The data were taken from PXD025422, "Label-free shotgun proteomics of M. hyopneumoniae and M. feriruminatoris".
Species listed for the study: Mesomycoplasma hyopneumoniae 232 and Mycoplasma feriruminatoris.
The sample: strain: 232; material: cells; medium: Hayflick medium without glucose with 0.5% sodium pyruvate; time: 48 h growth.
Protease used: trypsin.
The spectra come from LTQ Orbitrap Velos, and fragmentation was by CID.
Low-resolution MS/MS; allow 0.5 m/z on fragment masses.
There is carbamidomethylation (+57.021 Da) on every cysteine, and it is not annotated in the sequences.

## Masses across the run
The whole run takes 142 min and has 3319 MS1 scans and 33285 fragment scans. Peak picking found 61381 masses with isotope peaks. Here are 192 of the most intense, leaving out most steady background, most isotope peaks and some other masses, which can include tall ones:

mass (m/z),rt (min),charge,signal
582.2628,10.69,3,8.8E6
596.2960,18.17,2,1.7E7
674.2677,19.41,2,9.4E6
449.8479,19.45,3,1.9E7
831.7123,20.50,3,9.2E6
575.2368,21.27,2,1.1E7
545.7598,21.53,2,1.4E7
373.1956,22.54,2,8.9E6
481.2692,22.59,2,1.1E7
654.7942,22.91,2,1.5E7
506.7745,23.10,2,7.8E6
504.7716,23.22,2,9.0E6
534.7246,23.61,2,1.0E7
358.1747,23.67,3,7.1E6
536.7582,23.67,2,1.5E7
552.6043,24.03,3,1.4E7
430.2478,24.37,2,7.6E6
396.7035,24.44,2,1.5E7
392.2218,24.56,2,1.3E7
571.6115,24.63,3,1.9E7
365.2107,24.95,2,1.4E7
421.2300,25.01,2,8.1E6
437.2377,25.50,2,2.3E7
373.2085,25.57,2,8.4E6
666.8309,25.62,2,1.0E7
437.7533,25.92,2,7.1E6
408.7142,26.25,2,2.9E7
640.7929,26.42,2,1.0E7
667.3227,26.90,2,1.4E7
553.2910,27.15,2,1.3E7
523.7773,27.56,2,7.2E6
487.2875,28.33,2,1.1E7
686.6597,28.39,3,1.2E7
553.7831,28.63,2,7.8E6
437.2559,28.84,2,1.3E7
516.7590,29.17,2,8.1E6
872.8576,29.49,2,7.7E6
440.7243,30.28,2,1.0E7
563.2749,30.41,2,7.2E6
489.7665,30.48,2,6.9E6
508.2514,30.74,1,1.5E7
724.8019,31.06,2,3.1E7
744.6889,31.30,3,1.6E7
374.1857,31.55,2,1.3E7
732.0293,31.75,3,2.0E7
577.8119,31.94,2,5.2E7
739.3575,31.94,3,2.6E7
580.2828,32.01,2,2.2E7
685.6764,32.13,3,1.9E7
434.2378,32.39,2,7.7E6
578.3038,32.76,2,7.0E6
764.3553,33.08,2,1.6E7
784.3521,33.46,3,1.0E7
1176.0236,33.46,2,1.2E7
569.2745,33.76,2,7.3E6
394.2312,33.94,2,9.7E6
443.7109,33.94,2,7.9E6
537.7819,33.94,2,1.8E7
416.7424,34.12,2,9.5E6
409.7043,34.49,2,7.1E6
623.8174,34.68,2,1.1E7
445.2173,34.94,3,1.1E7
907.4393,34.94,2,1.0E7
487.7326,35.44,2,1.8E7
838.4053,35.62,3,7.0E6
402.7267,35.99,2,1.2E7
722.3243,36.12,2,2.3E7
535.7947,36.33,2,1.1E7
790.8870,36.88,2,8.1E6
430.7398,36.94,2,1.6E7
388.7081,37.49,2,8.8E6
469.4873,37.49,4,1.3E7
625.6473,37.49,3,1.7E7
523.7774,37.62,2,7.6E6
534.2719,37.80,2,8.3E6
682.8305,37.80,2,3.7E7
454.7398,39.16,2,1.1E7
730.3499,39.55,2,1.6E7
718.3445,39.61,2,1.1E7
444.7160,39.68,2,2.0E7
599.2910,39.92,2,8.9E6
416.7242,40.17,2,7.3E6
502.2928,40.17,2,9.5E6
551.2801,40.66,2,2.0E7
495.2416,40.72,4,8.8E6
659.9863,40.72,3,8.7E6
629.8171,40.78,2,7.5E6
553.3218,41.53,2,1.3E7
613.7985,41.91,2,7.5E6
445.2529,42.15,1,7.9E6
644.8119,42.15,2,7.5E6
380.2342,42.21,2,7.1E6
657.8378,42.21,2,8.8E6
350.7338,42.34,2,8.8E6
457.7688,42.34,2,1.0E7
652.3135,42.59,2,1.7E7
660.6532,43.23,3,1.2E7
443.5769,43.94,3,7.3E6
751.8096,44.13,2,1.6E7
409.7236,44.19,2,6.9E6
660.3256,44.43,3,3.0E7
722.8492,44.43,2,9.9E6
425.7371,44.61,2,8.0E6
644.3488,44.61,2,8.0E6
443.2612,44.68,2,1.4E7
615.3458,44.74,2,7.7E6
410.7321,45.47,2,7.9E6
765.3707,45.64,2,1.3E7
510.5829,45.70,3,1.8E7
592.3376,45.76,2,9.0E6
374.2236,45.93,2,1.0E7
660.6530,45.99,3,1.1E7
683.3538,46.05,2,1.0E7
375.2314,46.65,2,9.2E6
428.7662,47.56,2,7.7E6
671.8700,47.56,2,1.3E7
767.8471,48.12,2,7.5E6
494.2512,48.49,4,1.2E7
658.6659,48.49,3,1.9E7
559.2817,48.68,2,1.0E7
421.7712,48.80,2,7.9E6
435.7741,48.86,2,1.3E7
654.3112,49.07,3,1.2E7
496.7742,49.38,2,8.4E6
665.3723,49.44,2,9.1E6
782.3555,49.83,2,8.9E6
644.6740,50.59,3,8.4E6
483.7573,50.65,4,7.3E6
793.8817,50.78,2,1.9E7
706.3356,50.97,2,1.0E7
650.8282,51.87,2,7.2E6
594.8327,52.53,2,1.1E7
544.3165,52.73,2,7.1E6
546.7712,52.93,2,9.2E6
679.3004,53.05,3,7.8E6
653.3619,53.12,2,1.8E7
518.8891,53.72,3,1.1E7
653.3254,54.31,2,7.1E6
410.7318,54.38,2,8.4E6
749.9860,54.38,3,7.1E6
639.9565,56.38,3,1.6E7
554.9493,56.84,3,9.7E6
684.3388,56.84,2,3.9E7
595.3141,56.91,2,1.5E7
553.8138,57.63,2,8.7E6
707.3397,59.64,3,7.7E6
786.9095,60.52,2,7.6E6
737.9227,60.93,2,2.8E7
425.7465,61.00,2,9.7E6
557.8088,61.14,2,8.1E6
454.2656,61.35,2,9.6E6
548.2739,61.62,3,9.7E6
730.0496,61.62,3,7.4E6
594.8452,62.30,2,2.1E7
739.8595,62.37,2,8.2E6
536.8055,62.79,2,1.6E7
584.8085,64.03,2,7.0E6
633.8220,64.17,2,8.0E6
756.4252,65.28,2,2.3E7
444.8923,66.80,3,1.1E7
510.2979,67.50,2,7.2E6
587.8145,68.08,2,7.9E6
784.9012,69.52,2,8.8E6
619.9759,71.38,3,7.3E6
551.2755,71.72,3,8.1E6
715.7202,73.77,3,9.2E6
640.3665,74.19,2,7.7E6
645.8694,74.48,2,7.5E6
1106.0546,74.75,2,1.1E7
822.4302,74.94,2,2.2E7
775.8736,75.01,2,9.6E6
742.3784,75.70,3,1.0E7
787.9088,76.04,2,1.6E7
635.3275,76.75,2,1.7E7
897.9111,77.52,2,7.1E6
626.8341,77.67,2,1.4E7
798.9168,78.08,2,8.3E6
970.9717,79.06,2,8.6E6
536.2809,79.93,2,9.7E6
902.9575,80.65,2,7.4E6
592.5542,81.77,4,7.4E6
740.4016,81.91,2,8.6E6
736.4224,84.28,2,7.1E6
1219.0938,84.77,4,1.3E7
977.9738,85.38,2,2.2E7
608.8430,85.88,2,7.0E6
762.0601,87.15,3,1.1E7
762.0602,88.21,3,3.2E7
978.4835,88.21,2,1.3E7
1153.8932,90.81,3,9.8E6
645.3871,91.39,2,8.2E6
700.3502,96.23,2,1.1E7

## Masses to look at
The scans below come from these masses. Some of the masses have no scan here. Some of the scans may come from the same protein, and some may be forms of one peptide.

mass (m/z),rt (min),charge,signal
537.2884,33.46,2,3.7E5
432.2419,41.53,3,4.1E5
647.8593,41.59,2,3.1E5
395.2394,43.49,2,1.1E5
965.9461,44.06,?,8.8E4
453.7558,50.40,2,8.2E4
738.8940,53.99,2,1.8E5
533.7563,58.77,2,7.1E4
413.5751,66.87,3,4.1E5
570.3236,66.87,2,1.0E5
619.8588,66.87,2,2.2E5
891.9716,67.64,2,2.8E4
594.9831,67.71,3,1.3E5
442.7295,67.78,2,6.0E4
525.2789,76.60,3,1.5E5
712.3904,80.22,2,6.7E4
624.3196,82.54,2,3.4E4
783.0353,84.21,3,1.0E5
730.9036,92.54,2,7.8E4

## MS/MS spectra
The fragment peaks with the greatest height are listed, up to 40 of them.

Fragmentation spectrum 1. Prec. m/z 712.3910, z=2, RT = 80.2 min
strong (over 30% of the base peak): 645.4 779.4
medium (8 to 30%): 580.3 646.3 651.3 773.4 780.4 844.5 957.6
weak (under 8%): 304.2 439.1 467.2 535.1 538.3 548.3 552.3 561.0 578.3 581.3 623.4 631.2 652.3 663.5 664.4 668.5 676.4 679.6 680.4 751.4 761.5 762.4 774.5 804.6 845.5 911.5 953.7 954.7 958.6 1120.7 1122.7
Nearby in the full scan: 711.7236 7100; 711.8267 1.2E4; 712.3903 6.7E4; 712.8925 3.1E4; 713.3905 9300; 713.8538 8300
Candidate peptides: {"GFVYIAQPPLYR": "99%"}
From: DNA topoisomerase (ATP-hydrolyzing) (parE, Q602B5, Mesomycoplasma hyopneumoniae)
What each peak is:
b3	304.2
b4	467.2
y4	548.3
a5	552.3
b5	580.3
b5 isotope	581.3
a6	623.4
y5	645.4
y5 isotope	646.3
b6	651.3
b6 isotope	652.3
a7	751.4
b7-H2O	761.5
b7-NH3	762.4
y6	773.4
y6 isotope	774.5
b7	779.4
b7 isotope	780.4
y7	844.5
y7 isotope	845.5
y8	957.6
y8 isotope	958.6
y9	1120.7

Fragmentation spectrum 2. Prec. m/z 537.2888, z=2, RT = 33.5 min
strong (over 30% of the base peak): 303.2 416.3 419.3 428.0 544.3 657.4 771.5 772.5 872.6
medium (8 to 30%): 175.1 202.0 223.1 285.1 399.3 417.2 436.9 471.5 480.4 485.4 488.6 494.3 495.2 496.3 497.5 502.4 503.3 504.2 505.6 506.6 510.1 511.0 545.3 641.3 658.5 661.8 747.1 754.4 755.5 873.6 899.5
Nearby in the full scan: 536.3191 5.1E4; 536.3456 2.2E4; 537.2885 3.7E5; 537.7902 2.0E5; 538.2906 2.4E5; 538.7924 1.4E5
Candidate peptides: {"NSTNLQIQR": "99%"}
From: DNA topoisomerase (ATP-hydrolyzing) (parE, Q602B5, Mesomycoplasma hyopneumoniae)
What each peak is:
y1	175.1
b2	202.0
b3-H2O or y2-H2O	285.1
y2 or b3	303.2
y3-NH3 or b4-H2O	399.3
y3	416.3
y7++	436.9
y8++	480.4
y4	544.3
y4 isotope	545.3
b6-NH3	641.3
y5	657.4
y5 isotope	658.5
b7-NH3 or y6-NH3	754.4
y6	771.5
y6 isotope	772.5
y7	872.6
y7 isotope	873.6
b8	899.5

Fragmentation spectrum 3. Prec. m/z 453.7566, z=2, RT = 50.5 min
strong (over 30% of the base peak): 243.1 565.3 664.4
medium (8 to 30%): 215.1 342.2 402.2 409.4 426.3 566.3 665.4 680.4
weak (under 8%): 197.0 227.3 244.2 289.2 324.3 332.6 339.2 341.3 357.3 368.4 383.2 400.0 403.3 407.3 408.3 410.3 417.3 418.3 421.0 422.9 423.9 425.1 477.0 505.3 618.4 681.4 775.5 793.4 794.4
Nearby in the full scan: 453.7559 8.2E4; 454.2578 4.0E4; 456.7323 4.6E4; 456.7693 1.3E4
Candidate peptides: {"LEVYINR": "99%"}
From: DNA topoisomerase (ATP-hydrolyzing) (parE, Q602B5, Mesomycoplasma hyopneumoniae)
What each peak is:
a2	215.1
b2	243.1
y2	289.2
b3-H2O	324.3
b3	342.2
y3	402.2
y3 isotope	403.3
b4	505.3
y4	565.3
y4 isotope	566.3
b5	618.4
y5	664.4
y5 isotope	665.4
y6-H2O	775.5
y6	793.4

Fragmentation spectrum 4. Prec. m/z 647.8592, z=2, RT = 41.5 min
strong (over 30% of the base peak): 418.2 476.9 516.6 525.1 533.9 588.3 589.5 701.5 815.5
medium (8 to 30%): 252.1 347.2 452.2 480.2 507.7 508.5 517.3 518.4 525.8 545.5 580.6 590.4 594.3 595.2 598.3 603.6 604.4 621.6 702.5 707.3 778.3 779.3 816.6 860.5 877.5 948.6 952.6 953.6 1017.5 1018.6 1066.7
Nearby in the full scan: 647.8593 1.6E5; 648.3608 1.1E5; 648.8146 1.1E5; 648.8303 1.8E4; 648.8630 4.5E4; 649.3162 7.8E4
Candidate peptides: {"VENHNLAVASLK": "99%"}
From: Large ribosomal subunit protein uL22 (rplV, Q601K9, Mesomycoplasma hyopneumoniae)
What each peak is:
y3	347.2
y4	418.2
a4	452.2
y9++	476.9
b4	480.2
y5	517.3
y5 isotope	518.4
y10++	533.9
y6	588.3
y11-H2O++	589.5
b5	594.3
y11++	598.3
y7	701.5
y7 isotope	702.5
b6	707.3
b7	778.3
b7 isotope	779.3
y8	815.5
y8 isotope	816.6
b8-NH3	860.5
b8	877.5
b9	948.6
y9	952.6
y9 isotope	953.6
b10-H2O	1017.5
b10-H2O isotope	1018.6
y10	1066.7

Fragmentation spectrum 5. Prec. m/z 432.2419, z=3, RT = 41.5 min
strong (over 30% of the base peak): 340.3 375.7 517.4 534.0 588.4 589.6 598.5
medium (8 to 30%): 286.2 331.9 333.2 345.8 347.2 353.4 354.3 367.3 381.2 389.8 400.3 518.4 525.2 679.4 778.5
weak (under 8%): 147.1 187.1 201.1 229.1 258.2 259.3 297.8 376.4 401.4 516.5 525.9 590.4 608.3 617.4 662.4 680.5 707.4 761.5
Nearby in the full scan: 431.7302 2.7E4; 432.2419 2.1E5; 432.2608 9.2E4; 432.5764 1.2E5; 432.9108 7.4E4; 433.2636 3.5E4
Same neutral mass as scan 4, in a different charge state and at about the same time. The peaks in common include that scan's b6, b7, y3, y5, y6, y10++ and y11++.
Candidate peptides: {"VENHNLAVASLK": "99%"}
From: Large ribosomal subunit protein uL22 (rplV, Q601K9, Mesomycoplasma hyopneumoniae)
What each peak is:
y1	147.1
a2	201.1
b2	229.1
b5++	297.8
y3	347.2
b6++	354.3
b7++	389.8
y4-H2O	400.3
y5	517.4
y10++	534.0
y6	588.4
y11++	598.5
b6	707.4
b7-NH3	761.5
b7	778.5

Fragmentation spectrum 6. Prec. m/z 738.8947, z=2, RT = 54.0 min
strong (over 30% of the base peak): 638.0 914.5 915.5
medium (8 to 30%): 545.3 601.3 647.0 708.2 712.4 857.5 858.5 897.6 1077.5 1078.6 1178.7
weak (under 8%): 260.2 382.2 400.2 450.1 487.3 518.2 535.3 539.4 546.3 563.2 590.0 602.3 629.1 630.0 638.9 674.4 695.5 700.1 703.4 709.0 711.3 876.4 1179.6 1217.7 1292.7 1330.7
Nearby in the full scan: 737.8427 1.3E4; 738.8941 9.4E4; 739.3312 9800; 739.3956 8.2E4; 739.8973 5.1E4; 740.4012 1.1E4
Candidate peptides: {"AINTYGQQNNLLK": "99%"}
From: DNA topoisomerase (ATP-hydrolyzing) (parE, Q602B5, Mesomycoplasma hyopneumoniae)
What each peak is:
y2	260.2
b4-H2O	382.2
b4	400.2
y4	487.3
a5	535.3
y9++	539.4
b5-H2O	545.3
b5	563.2
y10++	590.0
y5	601.3
y11-H2O++	638.0
y11++	647.0
y12++	703.4
y6-H2O	711.3
y6-NH3	712.4
y7	857.5
y7 isotope	858.5
b8	876.4
y8-NH3	897.6
y8	914.5
y8 isotope	915.5
y9	1077.5
y9 isotope	1078.6
y10	1178.7
y10 isotope	1179.6
b11	1217.7
y11	1292.7
b12	1330.7

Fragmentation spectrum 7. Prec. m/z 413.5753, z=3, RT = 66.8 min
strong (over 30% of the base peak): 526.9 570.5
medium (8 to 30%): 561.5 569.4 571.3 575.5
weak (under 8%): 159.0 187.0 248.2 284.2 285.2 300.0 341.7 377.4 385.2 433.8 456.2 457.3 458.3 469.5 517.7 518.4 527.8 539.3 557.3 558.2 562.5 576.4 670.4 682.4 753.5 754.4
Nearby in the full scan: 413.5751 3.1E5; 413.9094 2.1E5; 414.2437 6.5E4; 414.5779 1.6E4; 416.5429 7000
Candidate peptides: {"VSDALAILAHTK": "99%"}
From: Large ribosomal subunit protein uL22 (rplV, Q601K9, Mesomycoplasma hyopneumoniae)
What each peak is:
a2	159.0
b2	187.0
y2	248.2
y5++	285.2
y6++	341.7
y7++	377.4
y3	385.2
y8++	433.8
y4	456.2
y4 isotope	457.3
y9++	469.5
y10++	526.9
b6	557.3
b6 isotope	558.2
y11-H2O++	561.5
y5	569.4
y11++	570.5
b7	670.4
y6	682.4
y7	753.5
y7 isotope	754.4

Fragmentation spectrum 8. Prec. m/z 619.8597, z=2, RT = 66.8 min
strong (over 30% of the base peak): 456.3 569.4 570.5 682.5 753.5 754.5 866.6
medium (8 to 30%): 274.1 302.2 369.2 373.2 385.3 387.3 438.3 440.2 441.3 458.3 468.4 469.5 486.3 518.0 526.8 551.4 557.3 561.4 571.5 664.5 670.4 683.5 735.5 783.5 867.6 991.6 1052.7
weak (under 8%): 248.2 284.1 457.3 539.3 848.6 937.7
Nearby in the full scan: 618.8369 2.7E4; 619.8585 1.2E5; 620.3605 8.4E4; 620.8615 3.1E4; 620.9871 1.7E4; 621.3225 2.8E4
The same neutral mass as scan 7, in a different charge state and at about the same time. Recurring here: that scan's b7, y2, y3, y4, y5, y6, y7 and y10++.
Candidate peptides: {"VSDALAILAHTK": "99%"}
From: Large ribosomal subunit protein uL22 (rplV, Q601K9, Mesomycoplasma hyopneumoniae)
What each peak is:
y2	248.2
a3	274.1
b3-H2O	284.1
b3	302.2
b4	373.2
y3	385.3
y4-H2O	438.3
y4	456.3
y4 isotope	457.3
a5	458.3
b5-H2O	468.4
b5	486.3
y10-H2O++	518.0
y10++	526.8
b6-H2O	539.3
y5-H2O	551.4
b6	557.3
y11-H2O++	561.4
y5	569.4
y6-H2O	664.5
b7	670.4
y6	682.5
y6 isotope	683.5
y7-H2O	735.5
y7	753.5
y7 isotope	754.5
b8	783.5
y8-H2O	848.6
y8	866.6
y8 isotope	867.6
y9	937.7
b10	991.6
y10	1052.7

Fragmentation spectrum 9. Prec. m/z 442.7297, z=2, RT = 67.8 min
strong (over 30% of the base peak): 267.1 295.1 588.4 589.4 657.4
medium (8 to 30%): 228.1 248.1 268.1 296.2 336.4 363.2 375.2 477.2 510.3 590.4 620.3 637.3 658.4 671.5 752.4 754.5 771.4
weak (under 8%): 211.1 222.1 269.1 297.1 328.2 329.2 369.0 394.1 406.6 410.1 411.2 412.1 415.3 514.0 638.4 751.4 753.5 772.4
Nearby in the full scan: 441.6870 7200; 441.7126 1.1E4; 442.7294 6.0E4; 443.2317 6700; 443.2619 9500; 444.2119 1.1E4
Candidate peptides: {"INFFDTK": "95%"}
From: DNA topoisomerase (ATP-hydrolyzing) (parE, Q602B5, Mesomycoplasma hyopneumoniae)
What each peak is:
b2-NH3	211.1
b2	228.1
y2	248.1
y3	363.2
b3	375.2
y4	510.3
b5-NH3	620.3
b5	637.3
b5 isotope	638.4
y5	657.4
y5 isotope	658.4
y6	771.4
y6 isotope	772.4

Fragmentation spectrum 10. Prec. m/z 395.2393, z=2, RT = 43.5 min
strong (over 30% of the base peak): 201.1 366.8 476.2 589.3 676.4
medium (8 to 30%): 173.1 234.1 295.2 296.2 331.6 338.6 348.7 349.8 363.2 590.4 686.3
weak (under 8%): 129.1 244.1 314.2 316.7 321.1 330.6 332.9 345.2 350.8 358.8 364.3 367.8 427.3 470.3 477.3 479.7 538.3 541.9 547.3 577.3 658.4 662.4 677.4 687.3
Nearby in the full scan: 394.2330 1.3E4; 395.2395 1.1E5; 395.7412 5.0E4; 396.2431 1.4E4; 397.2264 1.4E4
Candidate peptides: {"LSIIESK": "90%"}
From: DNA topoisomerase (ATP-hydrolyzing) (parE, Q602B5, Mesomycoplasma hyopneumoniae)
What each peak is:
y1-H2O	129.1
a2	173.1
b2	201.1
y2	234.1
y5++	295.2
b3-H2O	296.2
b3	314.2
y6++	338.6
y3-H2O	345.2
y3	363.2
y3 isotope	364.3
b4	427.3
y4	476.2
y4 isotope	477.3
b5-H2O	538.3
y5	589.3
y5 isotope	590.4
y6-H2O	658.4
y6	676.4
y6 isotope	677.4

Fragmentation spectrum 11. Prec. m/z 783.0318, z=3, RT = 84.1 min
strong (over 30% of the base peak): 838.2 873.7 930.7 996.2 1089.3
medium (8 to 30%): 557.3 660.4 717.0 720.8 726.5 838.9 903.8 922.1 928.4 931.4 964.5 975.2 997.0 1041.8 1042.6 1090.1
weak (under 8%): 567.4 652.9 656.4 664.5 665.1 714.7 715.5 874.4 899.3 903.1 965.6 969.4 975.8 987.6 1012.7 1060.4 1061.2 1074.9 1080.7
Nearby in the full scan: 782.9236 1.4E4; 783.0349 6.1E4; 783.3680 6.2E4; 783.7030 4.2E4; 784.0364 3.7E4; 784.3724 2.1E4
Candidate peptides: {"GLGEMNANQLWQTTMDPERR": "90%"}
From: DNA topoisomerase (ATP-hydrolyzing) (parE, Q602B5, Mesomycoplasma hyopneumoniae)
What each peak is:
y4	557.3
y9++	567.4
y10++	660.4
y11++	717.0
y18+++	726.5
y13++	838.2
y14++	873.7
y15++	930.7
y16++	996.2
y17++	1060.4
y18++	1089.3

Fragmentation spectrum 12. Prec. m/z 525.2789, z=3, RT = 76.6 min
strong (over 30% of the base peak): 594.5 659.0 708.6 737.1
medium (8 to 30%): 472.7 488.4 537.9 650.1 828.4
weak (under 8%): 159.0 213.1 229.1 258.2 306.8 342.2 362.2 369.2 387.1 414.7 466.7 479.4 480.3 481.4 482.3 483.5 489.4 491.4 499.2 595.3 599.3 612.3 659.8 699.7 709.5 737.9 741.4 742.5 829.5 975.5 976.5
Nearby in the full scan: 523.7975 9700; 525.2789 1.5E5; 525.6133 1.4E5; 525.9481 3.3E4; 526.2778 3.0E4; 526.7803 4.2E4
Candidate peptides: {"TGVELVFSELHSGAK": "99%"}
From: DNA topoisomerase (ATP-hydrolyzing) (parE, Q602B5, Mesomycoplasma hyopneumoniae)
What each peak is:
b2	159.0
y4	362.2
b4-H2O	369.2
b4	387.1
y8++	414.7
y13+++ or b9-H2O++	472.7
y9-H2O++	479.4
y9++	488.4
y5	499.2
y10++	537.9
y11++	594.5
b6	599.3
y6	612.3
y12-H2O++ or b12++	650.1
y12++	659.0
y13++	708.6
y14++	737.1
y7	741.4
y7 isotope	742.5
y8	828.4
y8 isotope	829.5
y9	975.5
y9 isotope	976.5

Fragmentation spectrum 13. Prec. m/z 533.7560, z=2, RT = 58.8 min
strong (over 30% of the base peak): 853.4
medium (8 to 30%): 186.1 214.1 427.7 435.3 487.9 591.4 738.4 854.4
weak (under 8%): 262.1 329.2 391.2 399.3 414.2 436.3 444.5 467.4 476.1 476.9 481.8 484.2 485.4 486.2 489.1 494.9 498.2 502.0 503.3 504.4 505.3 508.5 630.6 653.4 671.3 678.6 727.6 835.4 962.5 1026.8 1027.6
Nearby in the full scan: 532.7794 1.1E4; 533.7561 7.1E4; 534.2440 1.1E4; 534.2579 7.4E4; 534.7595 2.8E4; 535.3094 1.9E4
Candidate peptides: {"NVDFSLEDK": "99%"}
From: DNA topoisomerase (ATP-hydrolyzing) (parE, Q602B5, Mesomycoplasma hyopneumoniae)
What each peak is:
a2	186.1
b2	214.1
y2	262.1
b3	329.2
y3	391.2
b4	476.1
y8++	476.9
y4	504.4
y5	591.4
y6	738.4
y7-H2O	835.4
y7	853.4
y7 isotope	854.4

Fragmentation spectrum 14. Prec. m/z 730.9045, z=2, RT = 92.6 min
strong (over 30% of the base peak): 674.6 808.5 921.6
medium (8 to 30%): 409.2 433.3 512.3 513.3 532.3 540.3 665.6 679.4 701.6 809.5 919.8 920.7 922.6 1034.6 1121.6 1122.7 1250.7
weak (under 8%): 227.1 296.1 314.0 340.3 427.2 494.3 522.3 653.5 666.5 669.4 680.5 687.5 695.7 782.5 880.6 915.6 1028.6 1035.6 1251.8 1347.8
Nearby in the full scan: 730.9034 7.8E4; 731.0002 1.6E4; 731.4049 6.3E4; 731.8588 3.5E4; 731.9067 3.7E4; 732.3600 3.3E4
Candidate peptides: {"IPESILEFVGQTK": "99%"}
From: DNA topoisomerase (ATP-hydrolyzing) (parE, Q602B5, Mesomycoplasma hyopneumoniae)
What each peak is:
b3	340.3
b4-H2O	409.2
b4	427.2
y4	433.3
a5	512.3
b5-H2O	522.3
y5	532.3
b5	540.3
b6	653.5
y12-H2O++	665.6
y12++	674.6
y6	679.4
y6 isotope	680.5
b7	782.5
y7	808.5
y7 isotope	809.5
y8	921.6
y8 isotope	922.6
b9	1028.6
y9	1034.6
y9 isotope	1035.6
y10	1121.6
y10 isotope	1122.7
y11	1250.7
y11 isotope	1251.8
y12	1347.8

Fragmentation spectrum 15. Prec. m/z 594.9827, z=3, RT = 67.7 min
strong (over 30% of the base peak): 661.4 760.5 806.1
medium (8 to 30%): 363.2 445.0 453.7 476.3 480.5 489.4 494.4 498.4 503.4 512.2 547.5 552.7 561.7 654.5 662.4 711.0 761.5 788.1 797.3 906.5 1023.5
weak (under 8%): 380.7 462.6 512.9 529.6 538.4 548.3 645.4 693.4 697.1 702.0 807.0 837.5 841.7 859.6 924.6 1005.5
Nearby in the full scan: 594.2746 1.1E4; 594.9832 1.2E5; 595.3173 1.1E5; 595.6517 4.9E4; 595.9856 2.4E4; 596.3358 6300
Candidate peptides: {"TAGGLHGVGSSVVNALSEK": "99%"}
From: DNA topoisomerase (ATP-hydrolyzing) (parE, Q602B5, Mesomycoplasma hyopneumoniae)
What each peak is:
y3	363.2
b11-H2O++	453.7
y4	476.3
b12-H2O++	503.4
b12++	512.2
y5	547.5
y5 isotope	548.3
y18+++ or b13++	561.7
b15-H2O++	645.4
b15++	654.5
y6	661.4
y6 isotope	662.4
b8	693.4
b16-H2O++	702.0
b16++	711.0
y7	760.5
y7 isotope	761.5
y17++	806.1
b10	837.5
y8	859.6
b11-H2O	906.5
b11	924.6
b12-H2O	1005.5
b12	1023.5

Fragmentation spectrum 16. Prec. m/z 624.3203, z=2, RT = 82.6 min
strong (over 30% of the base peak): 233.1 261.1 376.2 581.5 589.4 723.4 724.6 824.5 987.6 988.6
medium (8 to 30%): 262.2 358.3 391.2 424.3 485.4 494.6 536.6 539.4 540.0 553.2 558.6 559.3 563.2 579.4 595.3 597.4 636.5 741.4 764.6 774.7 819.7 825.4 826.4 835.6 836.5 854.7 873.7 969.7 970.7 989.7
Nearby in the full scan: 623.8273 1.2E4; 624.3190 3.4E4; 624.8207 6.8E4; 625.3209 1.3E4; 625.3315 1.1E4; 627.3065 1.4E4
Candidate peptides: {"LFYTSFIN[Deamidated]GGK": "75%", "another sequence or form": "25%"}
From: DNA topoisomerase (ATP-hydrolyzing) (parE, Q602B5, Mesomycoplasma hyopneumoniae), if the peptide is right
What each peak is:
a2	233.1
y3 or b2	261.1
y4-H2O	358.3
y4	376.2
b3	424.3
y9++	494.6
y6	636.5
y7	723.4
b6-H2O	741.4
y8	824.5
y8 isotope	825.4
y9	987.6
y9 isotope	988.6

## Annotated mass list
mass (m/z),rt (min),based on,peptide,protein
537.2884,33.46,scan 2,NSTNLQIQR,parE
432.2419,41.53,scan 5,VENHNLAVASLK,rplV
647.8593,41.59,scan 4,VENHNLAVASLK,rplV
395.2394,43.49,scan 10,LSIIESK,parE
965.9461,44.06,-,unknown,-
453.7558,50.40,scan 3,LEVYINR,parE
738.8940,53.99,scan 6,AINTYGQQNNLLK,parE
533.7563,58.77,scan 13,NVDFSLEDK,parE
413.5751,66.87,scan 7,VSDALAILAHTK,rplV
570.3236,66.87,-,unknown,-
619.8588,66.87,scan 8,VSDALAILAHTK,rplV
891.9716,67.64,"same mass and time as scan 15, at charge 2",TAGGLHGVGSSVVNALSEK,parE
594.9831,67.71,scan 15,TAGGLHGVGSSVVNALSEK,parE
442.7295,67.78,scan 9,INFFDTK,parE
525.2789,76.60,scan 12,TGVELVFSELHSGAK,parE
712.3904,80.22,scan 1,GFVYIAQPPLYR,parE
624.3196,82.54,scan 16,LFYTSFIN[Deamidated]GGK (uncertain),"parE, if the peptide is right"
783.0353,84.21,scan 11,GLGEMNANQLWQTTMDPERR,parE
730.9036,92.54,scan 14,IPESILEFVGQTK,parE

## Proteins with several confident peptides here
- Scans 1, 2, 3, 6, 9, 10, 11, 12, 13, 14 and 15: 11 peptides of DNA topoisomerase (ATP-hydrolyzing) (parE, Q602B5, Mesomycoplasma hyopneumoniae). These scans cover residues 86-100, 108-133, 200-206, 289-301, 323-335, 385-391, 524-535, 558-566, 569-588 and 623-631 of its 641 residues. Scan 16 may belong here too.
- Scans 4, 5, 7 and 8: 2 peptides of Large ribosomal subunit protein uL22 (rplV, Q601K9, Mesomycoplasma hyopneumoniae). These scans cover residues 3-14 and 35-46 of its 203 residues.